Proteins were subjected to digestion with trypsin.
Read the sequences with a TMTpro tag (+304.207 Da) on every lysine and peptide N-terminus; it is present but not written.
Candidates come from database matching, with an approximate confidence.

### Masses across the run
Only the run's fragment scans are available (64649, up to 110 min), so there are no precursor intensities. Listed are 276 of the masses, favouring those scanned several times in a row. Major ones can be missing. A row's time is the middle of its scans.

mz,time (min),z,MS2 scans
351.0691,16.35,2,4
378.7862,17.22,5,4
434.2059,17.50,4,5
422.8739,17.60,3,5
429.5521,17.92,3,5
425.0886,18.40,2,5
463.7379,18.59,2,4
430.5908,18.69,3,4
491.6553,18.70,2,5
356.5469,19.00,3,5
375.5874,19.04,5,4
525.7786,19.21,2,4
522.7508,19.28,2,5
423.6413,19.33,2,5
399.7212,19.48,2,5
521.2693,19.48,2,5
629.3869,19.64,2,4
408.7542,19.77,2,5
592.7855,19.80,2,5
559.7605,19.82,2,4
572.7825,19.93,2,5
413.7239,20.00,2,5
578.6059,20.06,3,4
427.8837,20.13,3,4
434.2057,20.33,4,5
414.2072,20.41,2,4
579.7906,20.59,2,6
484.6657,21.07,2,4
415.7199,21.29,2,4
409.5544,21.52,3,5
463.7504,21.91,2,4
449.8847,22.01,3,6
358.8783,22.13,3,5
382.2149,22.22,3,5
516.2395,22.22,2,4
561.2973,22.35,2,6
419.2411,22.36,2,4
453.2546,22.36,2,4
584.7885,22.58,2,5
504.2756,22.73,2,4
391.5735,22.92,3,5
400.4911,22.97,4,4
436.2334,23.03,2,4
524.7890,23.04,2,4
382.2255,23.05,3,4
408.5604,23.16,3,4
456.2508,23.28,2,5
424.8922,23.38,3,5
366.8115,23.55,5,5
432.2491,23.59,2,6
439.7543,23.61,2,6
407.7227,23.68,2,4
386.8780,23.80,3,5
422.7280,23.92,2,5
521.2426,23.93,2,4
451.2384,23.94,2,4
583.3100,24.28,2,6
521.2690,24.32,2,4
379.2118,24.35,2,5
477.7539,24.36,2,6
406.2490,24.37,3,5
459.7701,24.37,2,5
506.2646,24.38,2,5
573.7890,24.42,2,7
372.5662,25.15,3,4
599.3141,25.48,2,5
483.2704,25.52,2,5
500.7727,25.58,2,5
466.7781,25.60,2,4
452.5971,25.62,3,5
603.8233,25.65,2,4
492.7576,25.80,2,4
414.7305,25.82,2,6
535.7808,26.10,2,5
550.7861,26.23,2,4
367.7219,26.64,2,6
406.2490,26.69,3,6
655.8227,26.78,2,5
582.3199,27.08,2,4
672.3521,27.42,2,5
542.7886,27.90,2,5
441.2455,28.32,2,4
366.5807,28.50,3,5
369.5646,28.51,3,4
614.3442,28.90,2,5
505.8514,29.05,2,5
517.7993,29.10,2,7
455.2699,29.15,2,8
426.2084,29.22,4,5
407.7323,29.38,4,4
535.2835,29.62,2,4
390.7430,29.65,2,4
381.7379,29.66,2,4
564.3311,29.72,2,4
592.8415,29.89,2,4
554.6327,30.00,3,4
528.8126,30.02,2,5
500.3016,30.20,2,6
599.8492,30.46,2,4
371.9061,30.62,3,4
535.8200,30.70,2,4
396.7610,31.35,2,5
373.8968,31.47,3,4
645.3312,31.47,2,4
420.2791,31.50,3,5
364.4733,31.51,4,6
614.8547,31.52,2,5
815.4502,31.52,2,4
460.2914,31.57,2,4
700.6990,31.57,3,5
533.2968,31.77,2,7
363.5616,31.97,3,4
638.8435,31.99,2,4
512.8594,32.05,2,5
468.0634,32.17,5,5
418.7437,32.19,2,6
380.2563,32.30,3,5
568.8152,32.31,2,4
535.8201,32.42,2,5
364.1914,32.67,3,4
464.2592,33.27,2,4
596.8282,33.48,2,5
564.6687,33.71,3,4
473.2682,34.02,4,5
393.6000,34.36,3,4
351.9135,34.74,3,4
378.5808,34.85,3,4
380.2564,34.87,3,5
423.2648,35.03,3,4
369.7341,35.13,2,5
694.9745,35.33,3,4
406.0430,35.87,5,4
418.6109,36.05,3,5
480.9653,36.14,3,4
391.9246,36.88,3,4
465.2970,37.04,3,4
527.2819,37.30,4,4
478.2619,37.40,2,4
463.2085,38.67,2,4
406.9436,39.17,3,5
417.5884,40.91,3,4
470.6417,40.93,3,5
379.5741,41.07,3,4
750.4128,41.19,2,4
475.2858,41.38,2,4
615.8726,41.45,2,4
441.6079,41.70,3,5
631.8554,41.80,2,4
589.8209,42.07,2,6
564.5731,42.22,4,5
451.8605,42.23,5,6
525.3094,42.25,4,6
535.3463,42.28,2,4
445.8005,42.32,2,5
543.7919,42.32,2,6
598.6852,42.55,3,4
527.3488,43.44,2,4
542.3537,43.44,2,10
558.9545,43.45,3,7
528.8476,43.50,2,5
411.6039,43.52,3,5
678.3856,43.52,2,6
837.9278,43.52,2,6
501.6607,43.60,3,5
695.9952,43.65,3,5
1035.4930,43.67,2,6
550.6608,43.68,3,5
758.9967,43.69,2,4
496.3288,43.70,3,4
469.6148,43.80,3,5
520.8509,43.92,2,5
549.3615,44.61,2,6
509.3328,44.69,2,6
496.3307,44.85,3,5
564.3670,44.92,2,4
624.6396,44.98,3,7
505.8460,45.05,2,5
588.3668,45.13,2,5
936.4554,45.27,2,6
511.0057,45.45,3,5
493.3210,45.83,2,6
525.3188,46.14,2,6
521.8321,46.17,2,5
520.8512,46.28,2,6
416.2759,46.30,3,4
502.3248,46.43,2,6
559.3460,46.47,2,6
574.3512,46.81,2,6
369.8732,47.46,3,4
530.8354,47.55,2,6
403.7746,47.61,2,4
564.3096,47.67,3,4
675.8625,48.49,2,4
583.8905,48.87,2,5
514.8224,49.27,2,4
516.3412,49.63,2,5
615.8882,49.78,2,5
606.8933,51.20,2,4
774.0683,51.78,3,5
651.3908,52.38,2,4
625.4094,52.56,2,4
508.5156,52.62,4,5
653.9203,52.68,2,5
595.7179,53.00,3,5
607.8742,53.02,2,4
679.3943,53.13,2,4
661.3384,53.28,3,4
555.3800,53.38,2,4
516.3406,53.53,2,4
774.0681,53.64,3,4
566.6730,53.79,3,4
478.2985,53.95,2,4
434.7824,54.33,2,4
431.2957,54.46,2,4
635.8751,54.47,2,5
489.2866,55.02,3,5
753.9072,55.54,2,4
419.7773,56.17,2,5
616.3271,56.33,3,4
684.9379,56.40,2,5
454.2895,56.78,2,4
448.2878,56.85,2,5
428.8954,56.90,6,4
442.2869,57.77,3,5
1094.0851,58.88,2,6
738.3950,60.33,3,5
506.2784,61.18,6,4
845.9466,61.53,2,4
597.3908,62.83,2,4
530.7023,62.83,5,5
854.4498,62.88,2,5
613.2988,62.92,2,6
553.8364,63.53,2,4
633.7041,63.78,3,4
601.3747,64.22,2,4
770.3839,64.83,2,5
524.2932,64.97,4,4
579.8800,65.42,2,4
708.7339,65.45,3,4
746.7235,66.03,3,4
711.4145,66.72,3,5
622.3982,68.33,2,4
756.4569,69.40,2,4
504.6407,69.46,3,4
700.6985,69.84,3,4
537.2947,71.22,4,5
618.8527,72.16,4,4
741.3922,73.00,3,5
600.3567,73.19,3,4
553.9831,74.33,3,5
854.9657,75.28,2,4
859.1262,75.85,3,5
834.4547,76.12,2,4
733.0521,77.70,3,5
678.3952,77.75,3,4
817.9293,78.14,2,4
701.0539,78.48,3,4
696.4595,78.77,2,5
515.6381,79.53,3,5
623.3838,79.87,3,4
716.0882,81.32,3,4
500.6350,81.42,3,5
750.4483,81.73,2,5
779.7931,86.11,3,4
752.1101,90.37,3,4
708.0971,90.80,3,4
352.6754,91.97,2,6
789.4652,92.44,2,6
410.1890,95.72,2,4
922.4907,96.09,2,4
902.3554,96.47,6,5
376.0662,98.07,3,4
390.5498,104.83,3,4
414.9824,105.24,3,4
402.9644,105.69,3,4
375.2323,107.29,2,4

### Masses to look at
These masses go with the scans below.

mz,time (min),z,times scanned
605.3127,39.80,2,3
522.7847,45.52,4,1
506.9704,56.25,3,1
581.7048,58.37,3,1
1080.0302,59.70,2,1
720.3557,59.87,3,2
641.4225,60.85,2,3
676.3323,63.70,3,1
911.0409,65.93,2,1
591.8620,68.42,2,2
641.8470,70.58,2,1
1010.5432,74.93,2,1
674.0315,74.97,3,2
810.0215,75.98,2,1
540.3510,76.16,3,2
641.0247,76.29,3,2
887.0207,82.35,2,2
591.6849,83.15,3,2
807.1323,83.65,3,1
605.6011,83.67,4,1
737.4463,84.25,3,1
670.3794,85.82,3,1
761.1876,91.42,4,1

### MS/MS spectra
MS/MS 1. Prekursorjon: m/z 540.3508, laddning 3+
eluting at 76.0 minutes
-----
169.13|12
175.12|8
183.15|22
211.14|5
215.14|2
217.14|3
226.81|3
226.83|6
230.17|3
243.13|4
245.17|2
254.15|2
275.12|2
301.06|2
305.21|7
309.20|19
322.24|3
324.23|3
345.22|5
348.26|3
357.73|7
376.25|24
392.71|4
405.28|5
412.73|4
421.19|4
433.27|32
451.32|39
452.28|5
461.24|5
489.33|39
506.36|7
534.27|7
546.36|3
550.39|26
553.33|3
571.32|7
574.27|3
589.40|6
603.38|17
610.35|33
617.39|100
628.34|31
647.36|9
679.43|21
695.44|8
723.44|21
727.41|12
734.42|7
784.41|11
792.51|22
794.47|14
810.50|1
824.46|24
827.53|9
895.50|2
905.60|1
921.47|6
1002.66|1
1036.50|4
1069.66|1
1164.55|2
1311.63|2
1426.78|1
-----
Putative peptide: AIQPILEVK
Confidence in the match: 99%
Fragment ions: 183.15 int PI-CO | 211.14 int PI | 215.14 int LE-CO | 243.13 int LE | 305.21 intact tag | 324.23 int PIL | 348.26 a1 | 376.25 b1 | 451.32 y1 | 452.28 int IQPI | 489.33 b2 | 550.39 y2 | 589.40 a3 | 617.39 b3 | 679.43 y3 | 792.51 y4 | 810.50 b5-NH3 | 827.53 b5 | 905.60 y5 | 1002.66 y6 | 1069.66 b7
Probably co-isolated: FTGLAPVGPEGLR/3 at m/z 539.98, with 175.12 y1 | 345.22 y3 | 553.33 b2 | 571.32 y5 | 610.35 b3 | 628.34 y6 | 723.44 b4 | 727.41 y7 | 794.47 b5 | 824.46 y8 | 895.50 y9

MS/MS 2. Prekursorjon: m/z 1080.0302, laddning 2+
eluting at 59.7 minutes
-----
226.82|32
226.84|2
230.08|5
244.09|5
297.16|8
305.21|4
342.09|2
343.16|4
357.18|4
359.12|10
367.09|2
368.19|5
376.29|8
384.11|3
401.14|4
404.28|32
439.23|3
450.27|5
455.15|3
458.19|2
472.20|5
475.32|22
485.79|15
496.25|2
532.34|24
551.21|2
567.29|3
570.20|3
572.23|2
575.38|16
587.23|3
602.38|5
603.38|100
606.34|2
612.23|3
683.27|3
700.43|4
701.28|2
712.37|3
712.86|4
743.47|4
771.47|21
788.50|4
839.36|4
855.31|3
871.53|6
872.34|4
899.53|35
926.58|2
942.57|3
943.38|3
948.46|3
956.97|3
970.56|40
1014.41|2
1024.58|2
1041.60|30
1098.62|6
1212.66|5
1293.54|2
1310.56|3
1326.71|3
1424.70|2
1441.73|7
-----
Putative peptide: VAGAPAQAAGNNDLDNELD
Confidence in the match: 99%
Fragment ions: 230.08 int ND | 244.09 int NE | 297.16 int PAQ | 305.21 intact tag | 343.16 int NDL | 357.18 int NEL | 359.12 int DNE | 368.19 int APAQ | 376.29 a1 | 401.14 int GNND | 404.28 b1 | 439.23 int PAQAA | 458.19 int NDLD | 472.20 y4-H2O | 475.32 b2 | 496.25 int PAQAAG | 532.34 b3 | 575.38 a4 | 587.23 y5-H2O | 603.38 b4 | 700.43 b5 | 743.47 a6 | 771.47 b6 | 871.53 a7 | 899.53 b7 | 942.57 a8 | 970.56 b8 | 1024.58 b9-NH3 | 1041.60 b9 | 1098.62 b10 | 1212.66 b11 | 1326.71 b12 | 1424.70 b13-NH3 | 1441.73 b13

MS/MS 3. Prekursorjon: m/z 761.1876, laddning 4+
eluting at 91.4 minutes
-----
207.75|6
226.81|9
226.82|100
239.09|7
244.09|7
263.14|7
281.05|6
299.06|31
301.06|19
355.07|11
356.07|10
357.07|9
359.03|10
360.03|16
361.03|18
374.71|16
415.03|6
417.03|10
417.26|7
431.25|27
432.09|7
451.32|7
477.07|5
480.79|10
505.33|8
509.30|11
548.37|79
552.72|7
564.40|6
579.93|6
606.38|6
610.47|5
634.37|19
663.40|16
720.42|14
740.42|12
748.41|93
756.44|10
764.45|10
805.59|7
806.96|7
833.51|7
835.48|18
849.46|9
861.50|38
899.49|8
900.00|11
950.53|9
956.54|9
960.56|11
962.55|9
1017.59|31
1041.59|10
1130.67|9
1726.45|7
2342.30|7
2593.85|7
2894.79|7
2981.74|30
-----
Putative peptide: TVENIVGLIEGTKEWTDPK
Confidence in the match: 99%
Fragment ions: 244.09 int EN | 451.32 y1 | 505.33 b2 | 548.37 y2 | 606.38 a3 | 634.37 b3 | 663.40 y3 | 720.42 a4 | 748.41 b4 | 756.44 y7++ | 764.45 y4 | 806.96 y8++ | 833.51 a5 | 835.48 y9++ | 861.50 b5 | 900.00 y10++ | 950.53 y5 | 956.54 y11++ | 960.56 b6 | 1017.59 b7 | 1041.59 y13++ | 1130.67 b8

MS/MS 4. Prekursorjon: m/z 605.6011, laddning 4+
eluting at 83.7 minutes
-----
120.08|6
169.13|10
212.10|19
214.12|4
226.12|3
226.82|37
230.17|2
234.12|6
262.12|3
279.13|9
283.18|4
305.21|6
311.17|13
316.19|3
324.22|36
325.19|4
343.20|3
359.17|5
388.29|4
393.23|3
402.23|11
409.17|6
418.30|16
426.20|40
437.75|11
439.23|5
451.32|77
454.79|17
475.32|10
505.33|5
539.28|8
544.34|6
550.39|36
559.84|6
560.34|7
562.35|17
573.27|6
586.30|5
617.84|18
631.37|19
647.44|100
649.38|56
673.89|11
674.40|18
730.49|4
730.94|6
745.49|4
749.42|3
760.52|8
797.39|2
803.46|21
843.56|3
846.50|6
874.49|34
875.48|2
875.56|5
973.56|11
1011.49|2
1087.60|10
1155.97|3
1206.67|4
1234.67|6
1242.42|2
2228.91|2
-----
Putative peptide: IGSSPGAVNFPNVDLPVK
Confidence in the match: 99%
Fragment ions: 120.08 imm F | 212.10 int PN | 214.12 int VN | 226.12 int PGA | 234.12 int NF-CO | 262.12 int NF | 305.21 intact tag | 311.17 int PNV | 324.22 y3++ | 325.19 int PGAV | 359.17 int NFP | 418.30 b1 | 426.20 int PNVD | 439.23 int PGAVN | 451.32 y1 | 475.32 b2 | 539.28 int PNVDL | 544.34 b3-H2O | 550.39 y2 | 562.35 b3 | 586.30 int PGAVNF | 631.37 b4-H2O | 647.44 y3 | 649.38 b4 | 760.52 y4 | 803.46 b6 | 846.50 a7 | 874.49 b7 | 875.56 y5 | 973.56 b8 | 1087.60 b9 | 1206.67 a10 | 1234.67 b10

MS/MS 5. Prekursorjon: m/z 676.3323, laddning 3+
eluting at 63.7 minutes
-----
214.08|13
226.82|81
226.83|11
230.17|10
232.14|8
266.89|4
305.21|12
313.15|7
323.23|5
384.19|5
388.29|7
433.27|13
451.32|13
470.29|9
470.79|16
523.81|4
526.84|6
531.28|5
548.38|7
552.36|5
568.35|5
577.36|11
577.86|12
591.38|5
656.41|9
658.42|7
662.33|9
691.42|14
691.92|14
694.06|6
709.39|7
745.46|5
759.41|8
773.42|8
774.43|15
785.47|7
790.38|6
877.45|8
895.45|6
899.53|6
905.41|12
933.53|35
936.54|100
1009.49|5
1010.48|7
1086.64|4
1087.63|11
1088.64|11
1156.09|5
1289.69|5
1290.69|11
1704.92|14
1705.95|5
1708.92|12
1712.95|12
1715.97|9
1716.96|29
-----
Putative peptide: QFEADNIDQMEAVGR
Confidence in the match: 90%
Fragment ions: 232.14 y2 | 305.21 intact tag | 433.27 b1 | 531.28 y5 | 662.33 y6 | 709.39 b3 | 790.38 y7 | 895.45 b5 | 905.41 y8 | 1009.49 b6

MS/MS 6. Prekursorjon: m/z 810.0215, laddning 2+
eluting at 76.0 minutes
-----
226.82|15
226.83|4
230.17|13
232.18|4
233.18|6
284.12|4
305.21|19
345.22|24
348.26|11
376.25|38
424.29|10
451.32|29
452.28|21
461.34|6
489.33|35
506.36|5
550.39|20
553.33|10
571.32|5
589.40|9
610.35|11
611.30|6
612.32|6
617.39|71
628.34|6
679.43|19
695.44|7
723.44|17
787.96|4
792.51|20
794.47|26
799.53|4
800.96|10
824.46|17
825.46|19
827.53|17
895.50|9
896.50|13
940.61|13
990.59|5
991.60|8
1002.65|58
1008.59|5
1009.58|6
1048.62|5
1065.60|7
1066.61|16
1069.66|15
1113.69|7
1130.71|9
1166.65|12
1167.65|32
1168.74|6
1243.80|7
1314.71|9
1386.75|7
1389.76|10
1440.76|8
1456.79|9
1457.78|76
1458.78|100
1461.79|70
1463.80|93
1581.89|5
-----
Same neutral mass as scan 1, at another charge and at about the same time. The peaks in common include scan 1's b3, b5, b7, y1, y2, y3, y4 and y6.
Putative peptide: AIQPILEVK
Confidence in the match: 99%
Fragment ions: 305.21 intact tag | 348.26 a1 | 376.25 b1 | 451.32 y1 | 452.28 int IQPI | 461.34 a2 | 489.33 b2 | 550.39 y2 | 589.40 a3 | 617.39 b3 | 679.43 y3 | 792.51 y4 | 799.53 a5 | 827.53 b5 | 940.61 b6 | 1002.65 y6 | 1069.66 b7 | 1113.69 y7-NH3 | 1130.71 y7 | 1243.80 y8
Probably co-isolated: FTGLAPVGPEGLR/2 at m/z 809.47, with 345.22 y3 | 553.33 b2 | 571.32 y5 | 610.35 b3 | 628.34 y6 | 723.44 b4 | 794.47 b5 | 824.46 y8 | 895.50 y9 | 990.59 b7 | 1008.59 y10 | 1065.60 y11 | 1166.65 y12

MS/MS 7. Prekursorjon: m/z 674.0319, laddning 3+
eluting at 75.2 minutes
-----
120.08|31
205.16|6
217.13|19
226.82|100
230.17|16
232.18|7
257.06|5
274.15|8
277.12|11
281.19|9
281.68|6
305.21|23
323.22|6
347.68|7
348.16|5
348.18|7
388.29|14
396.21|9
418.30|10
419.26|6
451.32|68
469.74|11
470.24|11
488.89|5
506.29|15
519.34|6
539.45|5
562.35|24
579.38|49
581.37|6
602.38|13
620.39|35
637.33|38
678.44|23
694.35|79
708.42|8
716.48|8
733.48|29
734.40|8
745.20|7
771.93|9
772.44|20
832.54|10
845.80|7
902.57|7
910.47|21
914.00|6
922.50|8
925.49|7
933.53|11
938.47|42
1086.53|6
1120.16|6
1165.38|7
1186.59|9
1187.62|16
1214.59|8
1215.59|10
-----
Putative peptide: NSMGPFFEQVQK
Confidence in the match: 99%
Fragment ions: 120.08 imm F | 277.12 int FE | 281.68 y2-NH3++ | 305.21 intact tag | 419.26 b1 | 451.32 y1 | 506.29 b2 | 562.35 y2-NH3 | 579.38 y2 | 637.33 b3 | 678.44 y3 | 694.35 b4 | 910.47 a6 | 938.47 b6 | 1186.59 a8 | 1214.59 b8 | 1215.59 b8 isotope

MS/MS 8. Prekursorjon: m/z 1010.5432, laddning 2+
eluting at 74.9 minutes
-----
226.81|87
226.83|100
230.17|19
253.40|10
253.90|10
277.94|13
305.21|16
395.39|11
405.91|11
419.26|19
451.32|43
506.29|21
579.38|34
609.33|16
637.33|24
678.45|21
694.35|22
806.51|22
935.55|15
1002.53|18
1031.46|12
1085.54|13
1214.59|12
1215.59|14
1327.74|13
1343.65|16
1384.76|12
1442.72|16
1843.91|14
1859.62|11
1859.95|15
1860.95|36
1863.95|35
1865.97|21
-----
Same neutral mass as scan 7, in a different charge state and at about the same time. The peaks in common include scan 7's b1, b2, b3, b4, b8, y1, y2 and y3.
Putative peptide: NSMGPFFEQVQK
Confidence in the match: 99%
Fragment ions: 305.21 intact tag | 419.26 b1 | 451.32 y1 | 506.29 b2 | 579.38 y2 | 609.33 a3 | 637.33 b3 | 678.45 y3 | 694.35 b4 | 806.51 y4 | 935.55 y5 | 1085.54 b7 | 1214.59 b8 | 1215.59 b8 isotope

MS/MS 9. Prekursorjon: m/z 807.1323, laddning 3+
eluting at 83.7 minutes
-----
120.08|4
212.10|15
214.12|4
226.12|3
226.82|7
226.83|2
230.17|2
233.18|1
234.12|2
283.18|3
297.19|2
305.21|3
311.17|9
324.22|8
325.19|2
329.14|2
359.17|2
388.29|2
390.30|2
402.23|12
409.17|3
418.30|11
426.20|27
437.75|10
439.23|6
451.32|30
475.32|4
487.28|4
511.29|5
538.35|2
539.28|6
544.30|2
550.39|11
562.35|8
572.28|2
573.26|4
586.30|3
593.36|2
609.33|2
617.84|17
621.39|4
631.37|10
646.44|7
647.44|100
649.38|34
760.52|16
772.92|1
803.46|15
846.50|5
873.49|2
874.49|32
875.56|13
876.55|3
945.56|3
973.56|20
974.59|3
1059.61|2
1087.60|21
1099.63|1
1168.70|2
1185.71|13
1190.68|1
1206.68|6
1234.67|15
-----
Same neutral mass as scan 4, at another charge and at about the same time. The peaks in common include that scan's b8, b9, b10, y1, y2, y3, y3++ and y4.
Putative peptide: IGSSPGAVNFPNVDLPVK
Confidence in the match: 99%
Fragment ions: 120.08 imm F | 212.10 int PN | 214.12 int VN | 226.12 int PGA | 305.21 intact tag | 311.17 int PNV | 324.22 y3++ | 325.19 int PGAV | 329.14 int NVD | 359.17 int NFP | 390.30 a1 | 418.30 b1 | 426.20 int PNVD | 439.23 int PGAVN | 451.32 y1 | 475.32 b2 | 539.28 int PNVDL | 550.39 y2 | 562.35 b3 | 586.30 int PGAVNF | 593.36 y8++ | 621.39 a4 | 631.37 b4-H2O | 647.44 y3 | 649.38 b4 | 760.52 y4 | 803.46 b6 | 846.50 a7 | 874.49 b7 | 945.56 a8 | 973.56 b8 | 1059.61 a9 | 1087.60 b9 | 1168.70 y8-NH3 | 1185.71 y8 | 1206.68 a10 | 1234.67 b10

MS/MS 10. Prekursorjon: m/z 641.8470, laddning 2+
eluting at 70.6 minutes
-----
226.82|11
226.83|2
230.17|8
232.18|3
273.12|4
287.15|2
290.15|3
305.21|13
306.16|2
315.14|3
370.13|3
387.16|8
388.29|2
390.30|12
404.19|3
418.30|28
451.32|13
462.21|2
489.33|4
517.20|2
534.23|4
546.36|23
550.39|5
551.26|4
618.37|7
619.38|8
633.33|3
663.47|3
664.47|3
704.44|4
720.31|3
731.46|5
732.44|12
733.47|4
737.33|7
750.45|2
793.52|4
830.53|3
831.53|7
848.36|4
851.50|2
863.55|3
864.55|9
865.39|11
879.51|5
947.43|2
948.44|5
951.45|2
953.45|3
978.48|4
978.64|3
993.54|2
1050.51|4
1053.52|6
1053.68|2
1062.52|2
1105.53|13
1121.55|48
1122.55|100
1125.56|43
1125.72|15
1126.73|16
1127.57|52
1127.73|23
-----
Putative peptide: IQWFNDR
Confidence in the match: 99%
Fragment ions: 273.12 y2-NH3 | 290.15 y2 | 305.21 intact tag | 387.16 y3-NH3 | 390.30 a1 | 404.19 y3 | 418.30 b1 | 462.21 int QWF | 534.23 y4-NH3 | 546.36 b2 | 551.26 y4 | 633.33 precursor-NH3++ | 704.44 a3 | 720.31 y5-NH3 | 732.44 b3 | 737.33 y5 | 848.36 y6-NH3 | 851.50 a4 | 865.39 y6 | 879.51 b4 | 993.54 b5

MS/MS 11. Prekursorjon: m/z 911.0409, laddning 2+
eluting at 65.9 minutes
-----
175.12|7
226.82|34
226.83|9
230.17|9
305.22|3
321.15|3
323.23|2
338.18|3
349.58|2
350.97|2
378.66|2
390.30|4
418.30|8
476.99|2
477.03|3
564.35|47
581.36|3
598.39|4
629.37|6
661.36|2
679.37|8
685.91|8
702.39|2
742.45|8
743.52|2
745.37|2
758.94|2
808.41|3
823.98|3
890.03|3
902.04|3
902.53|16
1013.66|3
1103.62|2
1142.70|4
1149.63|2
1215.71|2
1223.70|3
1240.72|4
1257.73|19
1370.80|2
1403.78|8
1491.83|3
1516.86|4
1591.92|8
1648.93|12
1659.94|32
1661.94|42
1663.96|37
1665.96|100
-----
Putative peptide: LYKEDLIYR
Confidence in the match: 99%
Fragment ions: 175.12 y1 | 305.22 intact tag | 321.15 y2-NH3 | 338.18 y2 | 390.30 a1 | 418.30 b1 | 564.35 y4 | 581.36 b2 | 629.37 b5++ | 661.36 y5-H2O | 679.37 y5 | 685.91 b6++ | 702.39 y8++ | 742.45 b7++ | 808.41 y6 | 823.98 b8++ | 902.04 precursor-H2O++ | 902.53 precursor-NH3++ | 1013.66 b3 | 1142.70 b4 | 1223.70 y7-NH3 | 1240.72 y7 | 1257.73 b5 | 1403.78 y8

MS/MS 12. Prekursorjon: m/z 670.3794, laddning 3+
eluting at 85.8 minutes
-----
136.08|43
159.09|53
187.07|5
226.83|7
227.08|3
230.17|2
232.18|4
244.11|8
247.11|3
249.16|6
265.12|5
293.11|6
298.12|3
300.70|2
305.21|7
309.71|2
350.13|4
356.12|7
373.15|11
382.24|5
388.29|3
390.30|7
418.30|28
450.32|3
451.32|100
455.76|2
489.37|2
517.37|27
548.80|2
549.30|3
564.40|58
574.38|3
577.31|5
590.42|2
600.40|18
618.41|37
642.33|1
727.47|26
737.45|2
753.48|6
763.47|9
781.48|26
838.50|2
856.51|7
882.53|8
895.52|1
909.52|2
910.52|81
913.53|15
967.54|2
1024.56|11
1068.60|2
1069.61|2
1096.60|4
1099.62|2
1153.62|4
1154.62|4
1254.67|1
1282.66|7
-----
Putative peptide: IVTYEWGEYLK
Confidence in the match: 99%
Fragment ions: 136.08 imm Y | 159.09 imm W | 187.07 int GE | 244.11 int WG | 247.11 int TY-H2O | 265.12 int TY | 293.11 int YE | 305.21 intact tag | 350.13 int GEY | 373.15 int EWG | 390.30 a1 | 418.30 b1 | 451.32 y1 | 489.37 a2 | 517.37 b2 | 564.40 y2 | 590.42 a3 | 600.40 b3-H2O | 618.41 b3 | 727.47 y3 | 753.48 a4 | 763.47 b4-H2O | 781.48 b4 | 838.50 y4-H2O | 856.51 y4 | 882.53 a5 | 895.52 y5-H2O | 910.52 b5 | 913.53 y5 | 1068.60 a6 | 1069.61 a6 isotope | 1096.60 b6 | 1099.62 y6 | 1153.62 b7 | 1154.62 b7 isotope | 1254.67 a8 | 1282.66 b8

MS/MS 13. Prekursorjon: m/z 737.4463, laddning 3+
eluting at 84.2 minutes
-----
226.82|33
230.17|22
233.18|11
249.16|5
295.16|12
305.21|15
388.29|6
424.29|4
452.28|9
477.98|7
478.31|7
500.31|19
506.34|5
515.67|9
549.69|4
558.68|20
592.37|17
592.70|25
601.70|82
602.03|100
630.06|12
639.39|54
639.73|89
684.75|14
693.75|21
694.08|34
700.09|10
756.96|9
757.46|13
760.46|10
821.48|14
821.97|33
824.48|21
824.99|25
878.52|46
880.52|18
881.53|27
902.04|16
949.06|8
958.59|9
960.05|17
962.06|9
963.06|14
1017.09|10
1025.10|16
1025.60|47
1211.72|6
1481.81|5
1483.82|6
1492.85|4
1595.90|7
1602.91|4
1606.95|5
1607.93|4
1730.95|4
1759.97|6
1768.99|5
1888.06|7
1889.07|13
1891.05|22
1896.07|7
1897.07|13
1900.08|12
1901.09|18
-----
Putative peptide: FKDKIEELYL
Confidence in the match: 90%
Fragment ions: 295.16 y2 | 305.21 intact tag | 424.29 a1 | 452.28 b1 | 500.31 b3++ | 902.04 b7++ | 958.59 b8++ | 1211.72 y7

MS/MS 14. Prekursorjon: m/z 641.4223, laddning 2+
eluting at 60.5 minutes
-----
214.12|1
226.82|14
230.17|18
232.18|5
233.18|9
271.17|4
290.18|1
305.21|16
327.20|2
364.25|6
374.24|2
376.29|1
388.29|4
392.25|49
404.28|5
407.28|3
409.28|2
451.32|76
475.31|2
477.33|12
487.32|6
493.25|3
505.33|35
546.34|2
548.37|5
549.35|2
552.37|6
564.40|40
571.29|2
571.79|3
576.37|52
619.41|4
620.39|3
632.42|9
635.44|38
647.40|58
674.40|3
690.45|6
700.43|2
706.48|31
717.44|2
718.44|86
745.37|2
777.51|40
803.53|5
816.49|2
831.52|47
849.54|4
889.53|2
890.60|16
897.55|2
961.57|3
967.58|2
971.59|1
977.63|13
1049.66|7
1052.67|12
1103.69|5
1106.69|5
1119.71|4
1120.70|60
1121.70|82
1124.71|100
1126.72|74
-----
Putative peptide: SIAAAIK
Confidence in the match: 99%
Fragment ions: 214.12 int AAA | 305.21 intact tag | 327.20 int IAAA | 364.25 a1 | 392.25 b1 | 451.32 y1 | 477.33 a2 | 487.32 b2-H2O | 505.33 b2 | 548.37 a3 | 564.40 y2 | 576.37 b3 | 619.41 a4 | 632.42 precursor-H2O++ | 635.44 y3 | 647.40 b4 | 690.45 a5 | 700.43 b5-H2O | 706.48 y4 | 718.44 b5 | 777.51 y5 | 803.53 a6 | 831.52 b6 | 890.60 y6

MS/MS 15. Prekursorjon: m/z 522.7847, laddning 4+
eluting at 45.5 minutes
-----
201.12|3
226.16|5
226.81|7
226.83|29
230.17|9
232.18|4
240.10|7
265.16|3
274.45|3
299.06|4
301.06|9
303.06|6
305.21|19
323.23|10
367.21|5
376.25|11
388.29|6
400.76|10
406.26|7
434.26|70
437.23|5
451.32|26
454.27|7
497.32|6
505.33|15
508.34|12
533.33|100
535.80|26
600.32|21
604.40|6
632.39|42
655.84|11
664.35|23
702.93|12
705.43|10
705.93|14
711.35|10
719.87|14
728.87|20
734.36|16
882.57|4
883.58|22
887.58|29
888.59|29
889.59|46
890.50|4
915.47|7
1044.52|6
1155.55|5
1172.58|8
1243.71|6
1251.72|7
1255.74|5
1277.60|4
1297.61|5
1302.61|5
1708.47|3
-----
Putative peptide: EVVEQEYRDQGK
Confidence in the match: 99%
Fragment ions: 226.16 y1++ | 305.21 intact tag | 367.21 y4-H2O++ | 406.26 a1 | 434.26 b1 | 451.32 y1 | 454.27 y5++ | 505.33 a2 | 508.34 y2 | 533.33 b2 | 535.80 y6++ | 600.32 y7++ | 604.40 a3 | 632.39 b3 | 655.84 y8-NH3++ | 664.35 y8++ | 719.87 y9-H2O++ | 728.87 y9++ | 890.50 y5-NH3

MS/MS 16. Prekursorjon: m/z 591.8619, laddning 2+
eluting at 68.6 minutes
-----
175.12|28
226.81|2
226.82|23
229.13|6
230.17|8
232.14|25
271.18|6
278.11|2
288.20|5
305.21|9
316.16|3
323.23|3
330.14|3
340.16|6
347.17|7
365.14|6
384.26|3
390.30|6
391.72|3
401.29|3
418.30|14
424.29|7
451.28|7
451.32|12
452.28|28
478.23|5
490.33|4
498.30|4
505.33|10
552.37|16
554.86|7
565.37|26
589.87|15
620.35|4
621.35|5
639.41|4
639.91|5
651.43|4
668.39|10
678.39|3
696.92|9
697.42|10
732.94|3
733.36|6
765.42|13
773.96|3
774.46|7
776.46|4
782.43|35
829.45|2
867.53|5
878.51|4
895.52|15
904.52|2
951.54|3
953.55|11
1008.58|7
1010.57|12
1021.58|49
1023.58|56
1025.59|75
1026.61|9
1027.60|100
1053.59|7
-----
Putative peptide: ISYNLLR
Confidence in the match: 99%
Fragment ions: 175.12 y1 | 271.18 y2-NH3 | 288.20 y2 | 305.21 intact tag | 365.14 int SYN | 384.26 y3-NH3 | 390.30 a1 | 401.29 y3 | 418.30 b1 | 478.23 int SYNL | 498.30 y4-NH3 | 505.33 b2 | 668.39 b3 | 678.39 y5 | 765.42 y6 | 782.43 b4 | 867.53 a5 | 895.52 b5

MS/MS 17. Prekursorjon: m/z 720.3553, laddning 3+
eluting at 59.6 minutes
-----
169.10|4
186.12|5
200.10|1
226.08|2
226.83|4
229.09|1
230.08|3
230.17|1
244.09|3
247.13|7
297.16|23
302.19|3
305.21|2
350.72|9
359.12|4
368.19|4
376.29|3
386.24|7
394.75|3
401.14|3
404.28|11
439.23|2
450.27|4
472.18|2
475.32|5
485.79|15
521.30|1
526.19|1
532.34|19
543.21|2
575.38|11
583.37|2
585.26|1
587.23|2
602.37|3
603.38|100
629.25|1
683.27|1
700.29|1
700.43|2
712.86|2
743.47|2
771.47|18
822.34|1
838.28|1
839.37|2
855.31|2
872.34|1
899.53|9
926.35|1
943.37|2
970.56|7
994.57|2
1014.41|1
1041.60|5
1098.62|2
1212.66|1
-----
The same neutral mass as scan 2, in a different charge state and at about the same time. The peaks in common include scan 2's b4, b5, b6, b7, b8, b9, b10 and b11.
Putative peptide: VAGAPAQAAGNNDLDNELD
Confidence in the match: 99%
Fragment ions: 169.10 int AP | 200.10 int AQ | 226.08 int NE-H2O | 229.09 int NN | 230.08 int ND | 244.09 int NE | 247.13 y2 | 297.16 int PAQ | 305.21 intact tag | 359.12 int DNE | 368.19 int APAQ | 376.29 a1 | 401.14 int GNND | 404.28 b1 | 439.23 int PAQAA | 475.32 b2 | 532.34 b3 | 575.38 a4 | 587.23 y5-H2O | 603.38 b4 | 700.43 b5 | 743.47 a6 | 771.47 b6 | 899.53 b7 | 970.56 b8 | 1041.60 b9 | 1098.62 b10 | 1212.66 b11

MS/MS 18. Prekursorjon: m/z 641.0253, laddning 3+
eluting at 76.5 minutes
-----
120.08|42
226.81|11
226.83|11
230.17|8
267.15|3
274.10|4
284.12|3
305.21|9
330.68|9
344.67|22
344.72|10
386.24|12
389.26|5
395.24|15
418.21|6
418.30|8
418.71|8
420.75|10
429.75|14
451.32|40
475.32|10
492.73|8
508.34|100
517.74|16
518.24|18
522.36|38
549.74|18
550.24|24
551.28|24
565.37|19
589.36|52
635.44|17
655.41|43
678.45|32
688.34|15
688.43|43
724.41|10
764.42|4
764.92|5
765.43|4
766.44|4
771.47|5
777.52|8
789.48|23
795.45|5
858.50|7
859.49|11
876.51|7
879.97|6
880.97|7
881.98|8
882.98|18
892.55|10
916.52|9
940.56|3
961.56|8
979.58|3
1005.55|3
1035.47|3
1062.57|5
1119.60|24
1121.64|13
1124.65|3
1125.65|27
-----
Putative peptide: GLNVTSEGGFFGK
Confidence in the match: 99%
Fragment ions: 120.08 imm F | 274.10 int SEG | 305.21 intact tag | 451.32 y1 | 475.32 b2 | 508.34 y2 | 589.36 b3 | 655.41 y3 | 688.43 b4 | 771.47 b5-H2O | 789.48 b5 | 858.50 b6-H2O | 859.49 y5 | 876.51 b6 | 916.52 y6 | 1005.55 b7 | 1062.57 b8 | 1119.60 b9
Probably co-isolated: LFIVDSM[+15.9949]ASEGK/3 at m/z 641.02, with 565.37 b2 | 678.45 b3 | 724.41 y4 | 777.52 b4 | 795.45 y5 | 892.55 b5 | 979.58 b6

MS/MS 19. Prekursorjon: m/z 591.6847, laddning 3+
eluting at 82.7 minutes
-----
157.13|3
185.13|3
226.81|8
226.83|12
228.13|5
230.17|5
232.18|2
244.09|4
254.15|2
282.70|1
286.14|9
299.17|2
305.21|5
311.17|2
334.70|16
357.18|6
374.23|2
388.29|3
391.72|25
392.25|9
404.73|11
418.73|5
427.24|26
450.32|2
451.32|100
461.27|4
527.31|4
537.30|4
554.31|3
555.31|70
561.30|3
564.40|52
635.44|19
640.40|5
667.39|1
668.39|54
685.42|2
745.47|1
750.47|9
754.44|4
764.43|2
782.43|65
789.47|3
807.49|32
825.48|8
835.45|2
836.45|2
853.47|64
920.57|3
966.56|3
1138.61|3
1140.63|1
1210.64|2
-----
Putative peptide: SYLNALGDALK
Confidence in the match: 99%
Fragment ions: 157.13 int AL-CO | 185.13 int AL | 228.13 int LN | 244.09 int GDA | 282.70 y2++ | 286.14 int LGD | 299.17 int LNA | 305.21 intact tag | 357.18 int ALGD | 451.32 y1 | 461.27 y10+++ | 527.31 a2 | 537.30 b2-H2O | 555.31 b2 | 564.40 y2 | 635.44 y3 | 640.40 a3 | 668.39 b3 | 750.47 y4 | 754.44 a4 | 764.43 b4-H2O | 782.43 b4 | 789.47 y5-H2O | 807.49 y5 | 825.48 a5 | 836.45 b5-NH3 | 853.47 b5 | 920.57 y6 | 966.56 b6 | 1138.61 b8

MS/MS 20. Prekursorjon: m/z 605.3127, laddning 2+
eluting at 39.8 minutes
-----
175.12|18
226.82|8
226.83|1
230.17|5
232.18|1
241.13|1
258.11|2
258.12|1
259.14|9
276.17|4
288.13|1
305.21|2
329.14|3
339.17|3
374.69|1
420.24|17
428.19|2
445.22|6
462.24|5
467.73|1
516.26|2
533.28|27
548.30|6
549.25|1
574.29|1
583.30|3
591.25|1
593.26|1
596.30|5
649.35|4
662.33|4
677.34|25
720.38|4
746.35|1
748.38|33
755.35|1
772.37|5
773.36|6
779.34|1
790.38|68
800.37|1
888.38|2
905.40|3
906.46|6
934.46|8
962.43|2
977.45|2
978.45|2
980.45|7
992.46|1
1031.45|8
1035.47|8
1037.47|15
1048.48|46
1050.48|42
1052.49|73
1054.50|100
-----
Putative peptide: DQEAWTR
Confidence in the match: 99%
Fragment ions: 175.12 y1 | 258.11 int QE | 258.12 int AW | 259.14 y2-NH3 | 276.17 y2 | 288.13 int WT | 305.21 intact tag | 329.14 int QEA | 420.24 b1 | 445.22 y3-NH3 | 462.24 y3 | 516.26 y4-NH3 | 533.28 y4 | 548.30 b2 | 596.30 precursor-H2O++ | 649.35 a3 | 662.33 y5 | 677.34 b3 | 720.38 a4 | 748.38 b4 | 772.37 y6-H2O | 773.36 y6-NH3 | 790.38 y6 | 906.46 a5 | 934.46 b5

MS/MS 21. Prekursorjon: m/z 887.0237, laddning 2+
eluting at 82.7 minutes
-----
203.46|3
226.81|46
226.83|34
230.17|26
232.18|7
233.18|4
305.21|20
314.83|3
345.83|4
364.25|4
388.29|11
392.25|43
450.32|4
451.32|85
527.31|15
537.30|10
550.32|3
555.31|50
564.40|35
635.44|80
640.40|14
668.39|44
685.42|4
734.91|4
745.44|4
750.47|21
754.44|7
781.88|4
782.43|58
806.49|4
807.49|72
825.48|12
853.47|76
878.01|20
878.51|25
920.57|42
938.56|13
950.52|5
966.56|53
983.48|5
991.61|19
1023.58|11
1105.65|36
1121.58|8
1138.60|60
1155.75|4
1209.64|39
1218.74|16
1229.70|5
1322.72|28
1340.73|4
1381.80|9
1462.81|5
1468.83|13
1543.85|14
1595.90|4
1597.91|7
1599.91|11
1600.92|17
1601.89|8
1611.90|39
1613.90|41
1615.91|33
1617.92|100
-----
The same neutral mass as scan 19, at another charge and at about the same time. Shared peaks include scan 19's b6, b8, y1, y2, y3, y4, y5 and y6.
Putative peptide: SYLNALGDALK
Confidence in the match: 99%
Fragment ions: 305.21 intact tag | 364.25 a1 | 392.25 b1 | 451.32 y1 | 527.31 a2 | 537.30 b2-H2O | 555.31 b2 | 564.40 y2 | 635.44 y3 | 640.40 a3 | 668.39 b3 | 750.47 y4 | 754.44 a4 | 782.43 b4 | 807.49 y5 | 825.48 a5 | 853.47 b5 | 878.01 precursor-H2O++ | 878.51 precursor-NH3++ | 920.57 y6 | 938.56 a6 | 966.56 b6 | 991.61 y7 | 1023.58 b7 | 1105.65 y8 | 1121.58 b8-NH3 | 1138.60 b8 | 1209.64 b9 | 1218.74 y9 | 1322.72 b10 | 1381.80 y10

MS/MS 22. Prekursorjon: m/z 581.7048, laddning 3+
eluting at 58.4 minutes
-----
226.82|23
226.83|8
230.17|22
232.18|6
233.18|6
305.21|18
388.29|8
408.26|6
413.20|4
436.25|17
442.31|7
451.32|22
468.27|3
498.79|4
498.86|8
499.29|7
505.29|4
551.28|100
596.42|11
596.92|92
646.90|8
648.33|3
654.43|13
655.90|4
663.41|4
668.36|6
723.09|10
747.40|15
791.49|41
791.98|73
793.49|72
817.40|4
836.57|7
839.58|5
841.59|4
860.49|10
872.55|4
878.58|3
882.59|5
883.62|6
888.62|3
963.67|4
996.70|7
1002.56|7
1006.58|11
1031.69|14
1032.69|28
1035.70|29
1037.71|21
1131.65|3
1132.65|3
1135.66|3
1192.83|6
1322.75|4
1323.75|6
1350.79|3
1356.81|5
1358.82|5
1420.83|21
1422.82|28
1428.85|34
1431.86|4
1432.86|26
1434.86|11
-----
Putative peptide: MDPVIKK
Confidence in the match: 99%
Fragment ions: 305.21 intact tag | 408.26 a1 | 436.25 b1 | 442.31 y2++ | 451.32 y1 | 498.86 y3++ | 551.28 b2 | 596.92 y5++ | 646.90 b6++ | 648.33 b3 | 654.43 y6++ | 747.40 b4 | 860.49 b5 | 883.62 y2 | 996.70 y3 | 1192.83 y5

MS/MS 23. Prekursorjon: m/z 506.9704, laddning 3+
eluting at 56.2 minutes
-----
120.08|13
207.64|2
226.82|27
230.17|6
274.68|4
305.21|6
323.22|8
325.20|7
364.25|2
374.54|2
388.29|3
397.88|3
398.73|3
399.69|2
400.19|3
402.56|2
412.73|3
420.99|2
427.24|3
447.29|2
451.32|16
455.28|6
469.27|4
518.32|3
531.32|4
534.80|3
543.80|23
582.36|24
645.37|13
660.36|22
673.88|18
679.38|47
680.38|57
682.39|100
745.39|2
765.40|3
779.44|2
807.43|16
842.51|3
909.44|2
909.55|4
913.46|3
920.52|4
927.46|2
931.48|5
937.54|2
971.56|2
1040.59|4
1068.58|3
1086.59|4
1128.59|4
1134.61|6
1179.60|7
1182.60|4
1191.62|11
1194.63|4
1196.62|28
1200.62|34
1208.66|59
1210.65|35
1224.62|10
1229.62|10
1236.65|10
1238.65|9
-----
Putative peptide: SREFLMK
Confidence in the match: 99%
Fragment ions: 120.08 imm F | 274.68 b2++ | 305.21 intact tag | 364.25 a1 | 412.73 b4++ | 451.32 y1 | 469.27 b5++ | 531.32 b2-NH3 | 534.80 b6++ | 582.36 y2 | 660.36 b3-NH3 | 807.43 b4-NH3 | 842.51 y4 | 909.55 a5 | 920.52 b5-NH3 | 937.54 b5 | 971.56 y5 | 1040.59 a6 | 1068.58 b6

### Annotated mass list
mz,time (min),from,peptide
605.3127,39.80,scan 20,DQEAWTR
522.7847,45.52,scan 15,EVVEQEYRDQGK
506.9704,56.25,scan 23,SREFLMK
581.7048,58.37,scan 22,MDPVIKK
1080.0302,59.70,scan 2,VAGAPAQAAGNNDLDNELD
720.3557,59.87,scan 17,VAGAPAQAAGNNDLDNELD
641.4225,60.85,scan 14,SIAAAIK
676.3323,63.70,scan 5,QFEADNIDQMEAVGR
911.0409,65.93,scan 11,LYKEDLIYR
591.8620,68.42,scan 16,ISYNLLR
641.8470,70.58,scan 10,IQWFNDR
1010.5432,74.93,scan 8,NSMGPFFEQVQK
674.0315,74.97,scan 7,NSMGPFFEQVQK
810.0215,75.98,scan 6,AIQPILEVK
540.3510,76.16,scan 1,AIQPILEVK
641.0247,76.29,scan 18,GLNVTSEGGFFGK
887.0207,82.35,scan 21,SYLNALGDALK
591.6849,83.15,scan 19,SYLNALGDALK
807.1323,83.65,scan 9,IGSSPGAVNFPNVDLPVK
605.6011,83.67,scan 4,IGSSPGAVNFPNVDLPVK
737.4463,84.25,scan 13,FKDKIEELYL
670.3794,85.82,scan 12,IVTYEWGEYLK
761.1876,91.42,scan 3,TVENIVGLIEGTKEWTDPK